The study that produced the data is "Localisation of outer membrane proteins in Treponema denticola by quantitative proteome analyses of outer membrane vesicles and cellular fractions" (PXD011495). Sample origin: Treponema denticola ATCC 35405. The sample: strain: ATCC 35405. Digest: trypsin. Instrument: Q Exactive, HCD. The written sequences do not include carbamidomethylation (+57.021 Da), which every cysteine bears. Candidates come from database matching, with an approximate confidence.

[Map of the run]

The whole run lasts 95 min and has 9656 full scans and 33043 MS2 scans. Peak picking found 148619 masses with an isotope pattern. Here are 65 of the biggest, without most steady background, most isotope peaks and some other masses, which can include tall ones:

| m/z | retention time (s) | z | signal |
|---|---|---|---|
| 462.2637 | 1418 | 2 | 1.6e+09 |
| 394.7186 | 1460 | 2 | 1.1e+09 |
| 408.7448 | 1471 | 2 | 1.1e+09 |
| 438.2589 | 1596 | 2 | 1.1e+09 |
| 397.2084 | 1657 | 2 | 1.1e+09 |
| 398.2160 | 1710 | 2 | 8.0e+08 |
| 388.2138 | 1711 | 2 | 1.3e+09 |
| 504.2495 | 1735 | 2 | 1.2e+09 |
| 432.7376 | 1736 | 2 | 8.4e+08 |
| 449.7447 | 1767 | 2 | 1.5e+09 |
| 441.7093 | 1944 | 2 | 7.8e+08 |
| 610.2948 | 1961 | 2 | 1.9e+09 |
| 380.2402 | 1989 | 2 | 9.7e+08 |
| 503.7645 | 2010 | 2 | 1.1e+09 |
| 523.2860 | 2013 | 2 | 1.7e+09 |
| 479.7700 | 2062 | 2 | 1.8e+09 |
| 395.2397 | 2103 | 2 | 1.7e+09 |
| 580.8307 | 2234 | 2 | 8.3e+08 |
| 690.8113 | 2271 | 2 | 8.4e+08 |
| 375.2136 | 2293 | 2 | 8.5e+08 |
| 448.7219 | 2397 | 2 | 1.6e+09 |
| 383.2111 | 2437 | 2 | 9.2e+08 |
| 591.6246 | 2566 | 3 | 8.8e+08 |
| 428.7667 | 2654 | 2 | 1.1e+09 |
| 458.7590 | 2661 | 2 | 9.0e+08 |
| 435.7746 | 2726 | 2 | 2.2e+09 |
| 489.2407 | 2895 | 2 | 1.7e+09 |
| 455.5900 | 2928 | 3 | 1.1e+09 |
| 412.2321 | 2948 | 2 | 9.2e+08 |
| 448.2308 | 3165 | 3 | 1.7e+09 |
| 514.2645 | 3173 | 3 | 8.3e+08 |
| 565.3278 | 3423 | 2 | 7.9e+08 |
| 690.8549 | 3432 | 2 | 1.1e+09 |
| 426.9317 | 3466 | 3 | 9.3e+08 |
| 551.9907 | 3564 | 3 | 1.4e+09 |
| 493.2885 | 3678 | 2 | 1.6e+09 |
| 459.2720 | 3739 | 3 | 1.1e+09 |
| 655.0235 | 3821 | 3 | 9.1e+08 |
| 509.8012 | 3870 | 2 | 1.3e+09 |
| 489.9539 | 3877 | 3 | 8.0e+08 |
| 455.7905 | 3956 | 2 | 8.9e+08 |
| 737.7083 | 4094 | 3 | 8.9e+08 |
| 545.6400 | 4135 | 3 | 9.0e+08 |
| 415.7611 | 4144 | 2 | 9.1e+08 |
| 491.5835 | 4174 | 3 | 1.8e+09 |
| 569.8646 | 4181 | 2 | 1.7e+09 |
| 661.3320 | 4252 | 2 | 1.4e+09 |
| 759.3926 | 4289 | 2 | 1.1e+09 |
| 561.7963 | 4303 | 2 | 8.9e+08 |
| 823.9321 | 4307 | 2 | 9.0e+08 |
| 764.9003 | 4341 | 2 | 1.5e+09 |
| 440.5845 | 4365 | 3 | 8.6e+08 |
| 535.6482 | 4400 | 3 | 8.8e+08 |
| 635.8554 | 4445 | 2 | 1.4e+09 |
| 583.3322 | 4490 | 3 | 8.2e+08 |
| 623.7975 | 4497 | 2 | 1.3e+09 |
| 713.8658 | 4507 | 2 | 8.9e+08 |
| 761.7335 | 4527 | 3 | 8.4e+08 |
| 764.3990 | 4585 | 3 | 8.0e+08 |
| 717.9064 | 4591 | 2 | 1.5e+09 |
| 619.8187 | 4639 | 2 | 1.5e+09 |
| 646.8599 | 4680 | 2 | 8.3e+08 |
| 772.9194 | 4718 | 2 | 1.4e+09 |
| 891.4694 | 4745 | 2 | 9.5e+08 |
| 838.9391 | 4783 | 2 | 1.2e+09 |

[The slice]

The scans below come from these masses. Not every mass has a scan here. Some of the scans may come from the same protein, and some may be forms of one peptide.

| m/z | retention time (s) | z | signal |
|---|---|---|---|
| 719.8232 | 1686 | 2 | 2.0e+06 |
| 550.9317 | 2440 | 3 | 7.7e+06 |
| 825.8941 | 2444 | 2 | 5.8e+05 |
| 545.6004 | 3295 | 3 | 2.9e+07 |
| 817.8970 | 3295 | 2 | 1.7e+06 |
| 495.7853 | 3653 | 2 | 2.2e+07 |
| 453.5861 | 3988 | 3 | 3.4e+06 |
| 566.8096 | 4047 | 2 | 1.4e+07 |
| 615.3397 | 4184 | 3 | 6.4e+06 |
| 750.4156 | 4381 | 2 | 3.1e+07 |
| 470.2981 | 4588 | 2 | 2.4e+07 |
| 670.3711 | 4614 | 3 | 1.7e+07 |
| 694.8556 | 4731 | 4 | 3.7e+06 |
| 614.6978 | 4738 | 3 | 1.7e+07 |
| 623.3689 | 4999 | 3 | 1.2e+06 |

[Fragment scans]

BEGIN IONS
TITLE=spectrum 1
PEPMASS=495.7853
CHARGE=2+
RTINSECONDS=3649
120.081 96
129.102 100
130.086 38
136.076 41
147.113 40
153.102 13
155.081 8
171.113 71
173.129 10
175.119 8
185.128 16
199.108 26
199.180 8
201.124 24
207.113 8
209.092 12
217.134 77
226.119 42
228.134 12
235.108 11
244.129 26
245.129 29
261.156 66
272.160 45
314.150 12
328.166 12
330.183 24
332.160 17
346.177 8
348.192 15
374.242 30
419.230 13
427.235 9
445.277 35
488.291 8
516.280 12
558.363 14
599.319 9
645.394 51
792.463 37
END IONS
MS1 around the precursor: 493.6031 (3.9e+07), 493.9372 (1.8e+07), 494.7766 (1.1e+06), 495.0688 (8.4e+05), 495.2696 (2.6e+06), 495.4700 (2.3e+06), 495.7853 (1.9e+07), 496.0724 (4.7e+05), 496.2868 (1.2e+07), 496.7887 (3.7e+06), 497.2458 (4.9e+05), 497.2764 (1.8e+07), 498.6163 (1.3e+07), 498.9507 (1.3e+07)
Likeliest peptide: TPFSLALNK (prob. 99%)
From: Ankyrin repeat protein (TDE_2693, Q73J83)
Peak annotations:
| m/z | ion |
|---|---|
| 129.102 | y1-H2O |
| 120.081 | F immonium |
| 217.134 | PF-CO internal |
| 171.113 | a2 |
| 261.156 | y2 |
| 645.394 | y6 |
| 272.160 | SLA internal |
| 147.113 | y1 |
| 130.086 | y1-NH3 |
| 792.463 | y7 |
| 445.277 | y4 |
| 374.242 | y3 |
| 245.129 | PF internal |
| 244.129 | y2-NH3 |
| 199.108 | b2 |
| 330.183 | FSL-H2O internal |
| 201.124 | SL internal |
| 332.160 | PFS internal |
| 185.128 | LA internal |
| 348.192 | FSL internal |
| 558.363 | y5 |
| 419.230 | FSLA internal |
| 516.280 | PFSLA internal |
| 328.166 | b3-H2O |
| 314.150 | PFS-H2O internal |
| 228.134 | LN internal |
| 235.108 | FS internal |
| 173.129 | SL-CO internal |
| 599.319 | b6-H2O |
| 207.113 | FS-CO internal |
| 346.177 | b3 |

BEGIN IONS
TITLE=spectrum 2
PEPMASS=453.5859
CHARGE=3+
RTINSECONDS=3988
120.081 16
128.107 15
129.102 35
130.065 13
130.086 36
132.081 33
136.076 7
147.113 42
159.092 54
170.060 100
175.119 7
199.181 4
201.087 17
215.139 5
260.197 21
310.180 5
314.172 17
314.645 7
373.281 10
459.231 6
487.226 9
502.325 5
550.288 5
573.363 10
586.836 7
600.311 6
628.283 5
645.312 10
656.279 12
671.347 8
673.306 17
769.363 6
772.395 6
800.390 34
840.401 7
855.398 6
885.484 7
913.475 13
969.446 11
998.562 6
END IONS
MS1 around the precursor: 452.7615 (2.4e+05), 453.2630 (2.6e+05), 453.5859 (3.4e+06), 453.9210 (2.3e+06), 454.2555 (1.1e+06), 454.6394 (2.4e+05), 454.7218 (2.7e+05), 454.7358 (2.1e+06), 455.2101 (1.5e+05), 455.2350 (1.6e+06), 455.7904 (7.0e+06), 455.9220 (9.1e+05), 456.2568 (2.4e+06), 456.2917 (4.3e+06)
Likeliest peptide: WNRSEIAELLK (prob. 99%)
From: Ankyrin repeat protein (TDE_2693, Q73J83)
Peak annotations:
| m/z | ion |
|---|---|
| 159.092 | W immonium |
| 147.113 | y1 |
| 130.086 | y1-NH3 |
| 129.102 | y1-H2O |
| 260.197 | y2 |
| 314.172 | EIA internal |
| 673.306 | b5 |
| 656.279 | b5-NH3 |
| 969.446 | b8-NH3 |
| 645.312 | a5 |
| 573.363 | y5 |
| 373.281 | y3 |
| 487.226 | NRSE internal |
| 840.401 | b7-NH3 |
| 586.836 | y10++ |
| 769.363 | b6-NH3 |
| 502.325 | y4 |

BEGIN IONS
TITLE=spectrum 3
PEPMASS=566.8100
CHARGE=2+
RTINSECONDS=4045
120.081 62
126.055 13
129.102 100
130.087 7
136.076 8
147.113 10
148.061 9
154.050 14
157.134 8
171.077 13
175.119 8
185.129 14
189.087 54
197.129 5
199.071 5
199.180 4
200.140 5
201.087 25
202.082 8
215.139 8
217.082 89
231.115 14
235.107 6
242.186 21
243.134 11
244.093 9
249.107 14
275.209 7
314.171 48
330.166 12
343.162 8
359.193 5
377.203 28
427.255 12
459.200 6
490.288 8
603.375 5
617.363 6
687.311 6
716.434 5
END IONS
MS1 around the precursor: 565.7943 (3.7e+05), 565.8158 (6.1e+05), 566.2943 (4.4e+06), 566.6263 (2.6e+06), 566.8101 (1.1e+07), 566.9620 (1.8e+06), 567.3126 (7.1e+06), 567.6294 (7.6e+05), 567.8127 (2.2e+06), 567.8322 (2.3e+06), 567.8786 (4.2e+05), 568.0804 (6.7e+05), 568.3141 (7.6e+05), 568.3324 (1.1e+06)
Likeliest peptide: SEIAELLKTE (prob. 99%)
From: Ankyrin repeat protein (TDE_2693, Q73J83)
Peak annotations:
| m/z | ion |
|---|---|
| 217.082 | b2 |
| 189.087 | a2 |
| 314.171 | EIA internal |
| 377.203 | y3 |
| 249.107 | y2 |
| 427.255 | IAEL internal |
| 330.166 | b3 |
| 148.061 | y1 |
| 490.288 | y4 |
| 359.193 | y3-H2O |
| 603.375 | y5 |
| 199.071 | b2-H2O |

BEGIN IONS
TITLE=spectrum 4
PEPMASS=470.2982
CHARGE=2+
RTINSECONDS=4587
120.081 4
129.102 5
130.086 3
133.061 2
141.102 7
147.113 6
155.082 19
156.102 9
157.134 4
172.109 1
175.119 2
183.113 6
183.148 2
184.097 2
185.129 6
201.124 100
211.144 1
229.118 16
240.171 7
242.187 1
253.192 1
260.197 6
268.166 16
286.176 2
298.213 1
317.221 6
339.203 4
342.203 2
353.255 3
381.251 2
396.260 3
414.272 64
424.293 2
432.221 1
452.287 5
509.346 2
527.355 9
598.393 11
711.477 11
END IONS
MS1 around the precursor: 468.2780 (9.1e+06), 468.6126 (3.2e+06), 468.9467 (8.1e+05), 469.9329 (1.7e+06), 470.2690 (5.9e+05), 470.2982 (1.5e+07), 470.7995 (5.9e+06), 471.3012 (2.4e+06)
Likeliest peptide: DILALPGIK (prob. 99%)
From: Ankyrin repeat protein (TDE_2693, Q73J83)
Peak annotations:
| m/z | ion |
|---|---|
| 201.124 | a2 |
| 414.272 | y4 |
| 155.082 | PG internal |
| 268.166 | LPG internal |
| 229.118 | b2 |
| 711.477 | y7 |
| 598.393 | y6 |
| 527.355 | y5 |
| 185.129 | LA internal |
| 147.113 | y1 |
| 317.221 | y3 |
| 260.197 | y2 |
| 129.102 | y1-H2O |
| 339.203 | ALPG internal |
| 157.134 | LA-CO internal |
| 396.260 | y4-H2O |
| 130.086 | y1-NH3 |
| 342.203 | b3 |
| 381.251 | LPGI internal |
| 183.148 | LP-CO internal |
| 211.144 | LP internal |
| 298.213 | ILA internal |
| 242.187 | y2-H2O |

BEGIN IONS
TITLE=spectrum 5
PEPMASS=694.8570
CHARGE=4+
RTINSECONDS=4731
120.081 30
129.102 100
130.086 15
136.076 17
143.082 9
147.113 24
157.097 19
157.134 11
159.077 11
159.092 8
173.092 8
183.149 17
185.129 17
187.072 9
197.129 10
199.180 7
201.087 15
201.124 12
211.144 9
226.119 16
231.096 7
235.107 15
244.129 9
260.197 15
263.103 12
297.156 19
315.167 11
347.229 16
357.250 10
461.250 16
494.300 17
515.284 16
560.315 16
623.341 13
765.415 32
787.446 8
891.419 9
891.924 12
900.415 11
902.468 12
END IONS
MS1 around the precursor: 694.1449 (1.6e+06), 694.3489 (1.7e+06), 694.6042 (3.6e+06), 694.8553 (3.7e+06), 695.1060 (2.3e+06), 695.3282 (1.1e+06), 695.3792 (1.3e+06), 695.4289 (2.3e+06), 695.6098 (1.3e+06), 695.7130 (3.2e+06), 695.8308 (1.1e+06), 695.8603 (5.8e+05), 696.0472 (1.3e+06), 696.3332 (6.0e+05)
Likeliest peptide: GVSAITEIFM[+15.9949]HHPDFTPIAAEFSLK with an M+2 precursor (prob. 85%)
From: Ankyrin repeat protein (TDE_2693, Q73J83)
Peak annotations:
| m/z | ion |
|---|---|
| 129.102 | a2 |
| 765.415 | y7 |
| 120.081 | F immonium |
| 147.113 | y1 |
| 157.097 | b2 |
| 297.156 | b4-H2O |
| 183.149 | PI-CO internal |
| 494.300 | y4 |
| 185.129 | AI internal |
| 347.229 | y3 |
| 226.119 | b3-H2O |
| 201.087 | AE internal |
| 260.197 | y2 |
| 235.107 | FS internal |
| 130.086 | y1-NH3 |
| 623.341 | y5 |
| 891.924 | b16-H2O++ 13C |
| 201.124 | SL internal |
| 263.103 | DF internal |
| 159.077 | SA internal |
| 157.134 | AI-CO internal |
| 315.167 | b4 |
| 211.144 | PI internal |
| 891.419 | b16-H2O++ |
| 244.129 | b3 |
| 143.082 | AA internal |
| 173.092 | AE-CO internal |
| 231.096 | TE internal |

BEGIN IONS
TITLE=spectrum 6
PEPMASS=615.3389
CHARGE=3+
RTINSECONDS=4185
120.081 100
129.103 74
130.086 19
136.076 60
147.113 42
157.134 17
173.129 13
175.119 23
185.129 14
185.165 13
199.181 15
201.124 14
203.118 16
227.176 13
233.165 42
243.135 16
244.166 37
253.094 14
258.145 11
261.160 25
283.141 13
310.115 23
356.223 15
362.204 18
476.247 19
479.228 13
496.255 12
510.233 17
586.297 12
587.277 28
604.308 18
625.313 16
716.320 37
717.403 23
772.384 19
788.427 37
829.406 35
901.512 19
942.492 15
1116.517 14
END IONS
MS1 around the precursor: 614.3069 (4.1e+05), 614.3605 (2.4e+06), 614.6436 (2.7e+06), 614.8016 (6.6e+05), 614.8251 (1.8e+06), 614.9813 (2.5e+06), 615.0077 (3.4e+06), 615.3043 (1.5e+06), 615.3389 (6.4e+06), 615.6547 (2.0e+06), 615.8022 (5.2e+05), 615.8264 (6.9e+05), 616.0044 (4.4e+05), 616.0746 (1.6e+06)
Likeliest peptide: NKN[+0.9840]GETALLLAIQNSQK with an M+1 precursor (prob. 60%); N[+0.9840]KNGETALLLAIQNSQK with an M+1 precursor (prob. 25%)
From: Ankyrin repeat protein (TDE_2693, Q73J83)
Peak annotations under the best match:
| m/z | ion |
|---|---|
| 129.103 | y1-H2O |
| 147.113 | y1 |
| 788.427 | y7 |
| 716.320 | b7 |
| 829.406 | b8 |
| 587.277 | y5-NH3 |
| 130.086 | y1-NH3 |
| 476.247 | y4 |
| 901.512 | y8 |
| 604.308 | y5 |
| 362.204 | y3 |
| 942.492 | b9 |
| 586.297 | y5-H2O |
| 258.145 | y2-NH3 |

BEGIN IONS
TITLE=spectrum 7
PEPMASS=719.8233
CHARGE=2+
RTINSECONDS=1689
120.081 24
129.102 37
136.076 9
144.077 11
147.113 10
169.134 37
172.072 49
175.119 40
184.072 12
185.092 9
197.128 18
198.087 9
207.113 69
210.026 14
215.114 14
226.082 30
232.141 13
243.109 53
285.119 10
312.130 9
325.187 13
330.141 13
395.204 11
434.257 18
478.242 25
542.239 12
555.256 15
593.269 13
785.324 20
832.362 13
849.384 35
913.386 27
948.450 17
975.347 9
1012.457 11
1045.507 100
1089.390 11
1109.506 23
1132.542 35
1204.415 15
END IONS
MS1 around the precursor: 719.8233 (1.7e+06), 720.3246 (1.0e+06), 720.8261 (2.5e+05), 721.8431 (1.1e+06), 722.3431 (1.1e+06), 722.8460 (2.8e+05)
Likeliest peptide: NGASPVQQDM[+15.9949]YGR (prob. 99%)
From: Ankyrin repeat protein (TDE_2693, Q73J83)
Peak annotations:
| m/z | ion |
|---|---|
| 1045.507 | y9-CH4SO |
| 243.109 | b3 |
| 172.072 | b2 |
| 175.119 | y1 |
| 1132.542 | y10-CH4SO |
| 849.384 | y7-CH4SO |
| 226.082 | b3-NH3 |
| 913.386 | y7 |
| 478.242 | y4-CH4SO |
| 1109.506 | y9 |
| 785.324 | y6 |
| 948.450 | y8-CH4SO |
| 555.256 | y9++ |
| 215.114 | a3 |
| 325.187 | PVQ internal |
| 330.141 | b4 |
| 593.269 | y5-CH4SO |
| 232.141 | y2 |
| 542.239 | y4 |
| 144.077 | a2 |
| 395.204 | y3 |
| 1012.457 | y8 |
| 136.076 | Y immonium |
| 312.130 | b4-H2O |

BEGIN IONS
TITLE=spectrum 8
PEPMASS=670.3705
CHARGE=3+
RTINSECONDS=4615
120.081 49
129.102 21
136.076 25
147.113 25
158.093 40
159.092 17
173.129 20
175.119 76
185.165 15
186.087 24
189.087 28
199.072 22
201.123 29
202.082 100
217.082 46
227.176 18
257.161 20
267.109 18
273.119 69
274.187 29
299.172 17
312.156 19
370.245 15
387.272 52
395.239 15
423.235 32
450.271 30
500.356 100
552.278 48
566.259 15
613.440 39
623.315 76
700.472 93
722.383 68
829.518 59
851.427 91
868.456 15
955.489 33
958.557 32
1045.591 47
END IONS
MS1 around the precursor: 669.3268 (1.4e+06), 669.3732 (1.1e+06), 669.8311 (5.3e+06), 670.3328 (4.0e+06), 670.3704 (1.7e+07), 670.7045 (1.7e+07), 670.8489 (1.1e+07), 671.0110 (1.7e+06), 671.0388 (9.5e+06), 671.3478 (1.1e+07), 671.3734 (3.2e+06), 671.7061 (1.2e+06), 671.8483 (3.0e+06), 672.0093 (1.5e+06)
Likeliest peptide: TALHEAVEISEESIILVR (prob. 99%)
From: Ankyrin repeat protein (TDE_2693, Q73J83)
Peak annotations:
| m/z | ion |
|---|---|
| 500.356 | y4 |
| 700.472 | y6 |
| 851.427 | b8 |
| 175.119 | y1 |
| 623.315 | b6 |
| 722.383 | b7 |
| 829.518 | y7 |
| 387.272 | y3 |
| 552.278 | b5 |
| 1045.591 | y9 |
| 217.082 | SE internal |
| 158.093 | y1-NH3 |
| 613.440 | y5 |
| 958.557 | y8 |
| 423.235 | b4 |
| 201.123 | IS internal |
| 274.187 | y2 |
| 189.087 | SE-CO internal |
| 199.072 | SE-H2O internal |
| 257.161 | y2-NH3 |
| 173.129 | IS-CO internal |
| 227.176 | II internal |
| 267.109 | HE internal |
| 370.245 | y3-NH3 |
| 395.239 | a4 |
| 868.456 | b16++ |

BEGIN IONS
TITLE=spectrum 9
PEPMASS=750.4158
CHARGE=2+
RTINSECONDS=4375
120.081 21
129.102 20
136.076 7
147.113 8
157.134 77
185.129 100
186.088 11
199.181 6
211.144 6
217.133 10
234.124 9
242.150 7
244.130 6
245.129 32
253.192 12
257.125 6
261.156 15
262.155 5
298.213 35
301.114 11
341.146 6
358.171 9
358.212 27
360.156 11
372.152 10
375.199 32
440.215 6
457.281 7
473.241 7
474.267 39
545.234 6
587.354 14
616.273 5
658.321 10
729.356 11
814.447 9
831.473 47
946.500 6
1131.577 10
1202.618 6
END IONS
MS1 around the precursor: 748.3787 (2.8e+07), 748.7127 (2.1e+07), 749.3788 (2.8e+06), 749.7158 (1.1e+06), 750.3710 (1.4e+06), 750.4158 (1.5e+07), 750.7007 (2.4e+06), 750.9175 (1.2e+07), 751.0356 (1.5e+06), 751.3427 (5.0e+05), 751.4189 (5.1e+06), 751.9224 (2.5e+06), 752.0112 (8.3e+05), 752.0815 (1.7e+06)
Likeliest peptide: ALLAGGADPFIVNNK (prob. 99%)
From: Ankyrin repeat protein (TDE_2693, Q73J83)
Peak annotations:
| m/z | ion |
|---|---|
| 185.129 | b2 |
| 157.134 | a2 |
| 831.473 | y7 |
| 474.267 | y4 |
| 298.213 | b3 |
| 245.129 | PF internal |
| 375.199 | y3 |
| 358.212 | PFI internal |
| 120.081 | F immonium |
| 129.102 | y1-H2O |
| 261.156 | y2 |
| 587.354 | y5 |
| 301.114 | GGAD internal |
| 186.088 | AGG internal |
| 360.156 | DPF internal |
| 217.133 | PF-CO internal |
| 1131.577 | y11 |
| 358.171 | y3-NH3 |
| 814.447 | y7-NH3 |
| 147.113 | y1 |
| 242.150 | LAG internal |
| 457.281 | PFIV internal |
| 473.241 | DPFI internal |
| 341.146 | GADP internal |
| 244.130 | y2-NH3 |
| 257.125 | AGGA internal |
| 946.500 | y8 |
| 1202.618 | y12 |

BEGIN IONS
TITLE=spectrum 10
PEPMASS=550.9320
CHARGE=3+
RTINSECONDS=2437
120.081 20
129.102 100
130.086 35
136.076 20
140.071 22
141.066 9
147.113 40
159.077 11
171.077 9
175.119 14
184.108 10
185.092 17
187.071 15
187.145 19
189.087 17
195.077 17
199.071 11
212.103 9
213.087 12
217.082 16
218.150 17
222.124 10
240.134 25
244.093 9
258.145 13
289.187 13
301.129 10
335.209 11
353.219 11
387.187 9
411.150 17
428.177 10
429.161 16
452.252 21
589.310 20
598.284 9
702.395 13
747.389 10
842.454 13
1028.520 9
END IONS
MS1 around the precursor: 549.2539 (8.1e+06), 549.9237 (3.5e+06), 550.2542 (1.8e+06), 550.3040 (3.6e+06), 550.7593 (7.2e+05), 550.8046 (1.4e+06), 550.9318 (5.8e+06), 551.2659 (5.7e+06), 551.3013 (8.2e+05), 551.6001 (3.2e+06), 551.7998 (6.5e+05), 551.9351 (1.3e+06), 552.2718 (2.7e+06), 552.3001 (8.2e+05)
Likeliest peptide: QTDTLGEGM[+15.9949]LHYAAK (prob. 90%)
From: Ankyrin repeat protein (TDE_2693, Q73J83)
Peak annotations:
| m/z | ion |
|---|---|
| 129.102 | y1-H2O |
| 147.113 | y1 |
| 130.086 | y1-NH3 |
| 452.252 | y4 |
| 136.076 | Y immonium |
| 589.310 | y5 |
| 218.150 | y2 |
| 429.161 | b4-NH3 |
| 842.454 | y8-CH4SO |
| 289.187 | y3 |
| 702.395 | y6 |
| 213.087 | b2-NH3 |
| 428.177 | b4-H2O |
| 1028.520 | y10-CH4SO |
| 244.093 | GEG internal |
| 212.103 | b2-H2O |
| 598.284 | b6-H2O |
| 387.187 | DTLG internal |

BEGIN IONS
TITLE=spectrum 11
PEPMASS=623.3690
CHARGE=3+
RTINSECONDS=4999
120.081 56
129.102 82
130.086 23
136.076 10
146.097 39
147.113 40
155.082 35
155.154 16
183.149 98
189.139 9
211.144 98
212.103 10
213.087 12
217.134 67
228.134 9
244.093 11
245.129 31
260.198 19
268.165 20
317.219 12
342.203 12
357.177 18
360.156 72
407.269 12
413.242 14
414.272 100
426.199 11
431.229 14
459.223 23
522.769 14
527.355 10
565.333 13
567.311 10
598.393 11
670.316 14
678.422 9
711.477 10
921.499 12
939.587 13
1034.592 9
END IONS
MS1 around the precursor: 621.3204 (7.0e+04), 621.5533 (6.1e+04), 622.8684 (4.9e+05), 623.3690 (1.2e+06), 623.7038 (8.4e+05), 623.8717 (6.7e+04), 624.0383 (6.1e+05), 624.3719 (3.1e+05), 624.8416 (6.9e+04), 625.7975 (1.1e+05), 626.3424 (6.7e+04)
Relative to scan 4, this peptide measures about 928.50 Da heavier. The peaks in common include that scan's y1, y2, y3, y4, y5, y6 and y7.
Likeliest peptide: [+26.0157]-FADVQTLKDILALPGIK (prob. 90%)
From: Ankyrin repeat protein (TDE_2693, Q73J83)
Peak annotations:
| m/z | ion |
|---|---|
| 414.272 | y4 |
| 183.149 | LP-CO internal |
| 211.144 | LP internal |
| 129.102 | y1-H2O |
| 360.156 | b3 |
| 217.134 | a2 |
| 120.081 | F immonium |
| 147.113 | y1 |
| 146.097 | a1 |
| 155.082 | PG internal |
| 245.129 | b2 |
| 459.223 | b4 |
| 130.086 | y1-NH3 |
| 268.165 | LPG internal |
| 260.198 | y2 |
| 413.242 | DILA internal |
| 522.769 | b9++ |
| 431.229 | a4 |
| 670.316 | b6-H2O |
| 939.587 | y9 |
| 317.219 | y3 |
| 342.203 | DIL internal |
| 598.393 | y6 |
| 711.477 | y7 |
| 527.355 | y5 |
| 228.134 | VQ internal |

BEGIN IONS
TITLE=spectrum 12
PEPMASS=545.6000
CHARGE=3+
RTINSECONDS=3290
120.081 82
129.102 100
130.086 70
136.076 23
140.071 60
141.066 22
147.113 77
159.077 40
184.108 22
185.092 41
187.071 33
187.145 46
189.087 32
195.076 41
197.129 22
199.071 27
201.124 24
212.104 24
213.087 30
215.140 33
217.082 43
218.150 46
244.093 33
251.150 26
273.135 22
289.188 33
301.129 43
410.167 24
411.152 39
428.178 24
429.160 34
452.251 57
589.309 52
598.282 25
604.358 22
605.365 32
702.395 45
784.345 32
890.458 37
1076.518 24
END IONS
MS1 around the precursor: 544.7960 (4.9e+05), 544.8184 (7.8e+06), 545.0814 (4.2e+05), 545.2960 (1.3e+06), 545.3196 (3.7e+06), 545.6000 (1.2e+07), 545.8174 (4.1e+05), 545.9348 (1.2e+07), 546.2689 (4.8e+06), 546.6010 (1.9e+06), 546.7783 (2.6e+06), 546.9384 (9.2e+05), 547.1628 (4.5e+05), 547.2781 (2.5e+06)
Relative to scan 10, the neutral mass is about 16.00 Da lighter. Recurring here: that scan's y1, y2, y3, y4, y5 and y6.
Likeliest peptide: QTDTLGEGMLHYAAK (prob. 99%)
From: Ankyrin repeat protein (TDE_2693, Q73J83)
Peak annotations:
| m/z | ion |
|---|---|
| 129.102 | y1-H2O |
| 147.113 | y1 |
| 130.086 | y1-NH3 |
| 452.251 | y4 |
| 589.309 | y5 |
| 187.145 | TL-CO internal |
| 218.150 | y2 |
| 702.395 | y6 |
| 301.129 | HY internal |
| 217.082 | TD internal |
| 159.077 | GE-CO internal |
| 890.458 | y8 |
| 429.160 | b4-NH3 |
| 244.093 | GEG internal |
| 187.071 | GE internal |
| 289.188 | y3 |
| 215.140 | TL internal |
| 189.087 | TD-CO internal |
| 784.345 | b8-H2O |
| 213.087 | b2-NH3 |
| 199.071 | TD-H2O internal |
| 251.150 | LH internal |
| 598.282 | b6-H2O |
| 212.104 | b2-H2O |
| 428.178 | b4-H2O |
| 1076.518 | y10 |
| 201.124 | y2-NH3 |
| 136.076 | Y immonium |
| 197.129 | TL-H2O internal |
| 273.135 | HY-CO internal |

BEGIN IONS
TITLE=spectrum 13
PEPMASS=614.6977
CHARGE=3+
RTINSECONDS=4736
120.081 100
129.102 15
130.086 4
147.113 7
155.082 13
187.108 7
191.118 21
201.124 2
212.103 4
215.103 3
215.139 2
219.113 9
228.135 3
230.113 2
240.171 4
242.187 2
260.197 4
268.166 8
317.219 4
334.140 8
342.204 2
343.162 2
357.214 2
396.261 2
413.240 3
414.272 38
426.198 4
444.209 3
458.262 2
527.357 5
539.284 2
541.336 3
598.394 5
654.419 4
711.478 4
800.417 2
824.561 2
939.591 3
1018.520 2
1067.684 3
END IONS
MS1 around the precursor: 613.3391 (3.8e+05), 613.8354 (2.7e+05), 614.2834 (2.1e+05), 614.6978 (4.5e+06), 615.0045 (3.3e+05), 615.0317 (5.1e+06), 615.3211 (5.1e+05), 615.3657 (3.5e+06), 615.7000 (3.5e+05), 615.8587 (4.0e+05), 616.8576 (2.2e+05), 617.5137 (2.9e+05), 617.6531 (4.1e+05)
Compared with scan 11, this peptide measures about 26.01 Da lighter. Shared peaks include that scan's y1, y2, y3, y4, y5, y6, y7 and y9. Shifted by that mass: scan 11's b2 to 219.113, b3 to 334.140.
Likeliest peptide: FADVQTLKDILALPGIK (prob. 99%)
From: Ankyrin repeat protein (TDE_2693, Q73J83)
Peak annotations:
| m/z | ion |
|---|---|
| 120.081 | F immonium |
| 414.272 | y4 |
| 191.118 | a2 |
| 129.102 | y1-H2O |
| 155.082 | PG internal |
| 219.113 | b2 |
| 334.140 | b3 |
| 268.166 | LPG internal |
| 187.108 | DV-CO internal |
| 147.113 | y1 |
| 598.394 | y6 |
| 527.357 | y5 |
| 130.086 | y1-NH3 |
| 212.103 | QT-H2O internal |
| 711.478 | y7 |
| 260.197 | y2 |
| 317.219 | y3 |
| 413.240 | DILA internal |
| 228.135 | VQ internal |
| 939.591 | y9 |
| 444.209 | DVQT internal |
| 1067.684 | y10 |
| 215.103 | DV internal |
| 343.162 | DVQ internal |
| 357.214 | LKD internal |
| 342.204 | DIL internal |
| 230.113 | QT internal |
| 242.187 | y2-H2O |
| 396.261 | y4-H2O |
| 1018.520 | b9 |
| 458.262 | TLKD internal |
| 824.561 | y8 |
| 215.139 | TL internal |

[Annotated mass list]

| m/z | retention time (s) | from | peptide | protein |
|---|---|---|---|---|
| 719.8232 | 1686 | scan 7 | NGASPVQQDM[+15.9949]YGR | Ankyrin repeat protein (Q73J83) |
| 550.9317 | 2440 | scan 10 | QTDTLGEGM[+15.9949]LHYAAK | Ankyrin repeat protein (Q73J83) |
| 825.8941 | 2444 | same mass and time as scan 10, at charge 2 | QTDTLGEGM[+15.9949]LHYAAK | Ankyrin repeat protein (Q73J83) |
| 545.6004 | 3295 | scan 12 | QTDTLGEGMLHYAAK | Ankyrin repeat protein (Q73J83) |
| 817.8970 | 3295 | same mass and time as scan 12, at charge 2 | QTDTLGEGMLHYAAK | Ankyrin repeat protein (Q73J83) |
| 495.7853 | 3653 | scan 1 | TPFSLALNK | Ankyrin repeat protein (Q73J83) |
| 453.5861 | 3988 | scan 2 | WNRSEIAELLK | Ankyrin repeat protein (Q73J83) |
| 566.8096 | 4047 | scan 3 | SEIAELLKTE | Ankyrin repeat protein (Q73J83) |
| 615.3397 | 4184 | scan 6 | NKN[+0.9840]GETALLLAIQNSQK with an M+1 precursor (uncertain) | Ankyrin repeat protein (Q73J83) |
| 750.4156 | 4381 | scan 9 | ALLAGGADPFIVNNK | Ankyrin repeat protein (Q73J83) |
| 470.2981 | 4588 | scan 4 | DILALPGIK | Ankyrin repeat protein (Q73J83) |
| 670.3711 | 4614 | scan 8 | TALHEAVEISEESIILVR | Ankyrin repeat protein (Q73J83) |
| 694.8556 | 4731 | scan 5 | GVSAITEIFM[+15.9949]HHPDFTPIAAEFSLK with an M+2 precursor | Ankyrin repeat protein (Q73J83) |
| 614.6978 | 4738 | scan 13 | FADVQTLKDILALPGIK | Ankyrin repeat protein (Q73J83) |
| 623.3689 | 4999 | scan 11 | [+26.0157]-FADVQTLKDILALPGIK | Ankyrin repeat protein (Q73J83) |

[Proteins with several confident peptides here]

- Scans 1, 2, 3, 4, 5, 6, 7, 8, 9, 10, 11, 12 and 13: 11 peptides of Ankyrin repeat protein (TDE_2693, Q73J83). These scans cover residues 707-737, 752-760, 811-827, 832-903 and 921-933 of its 933 residues.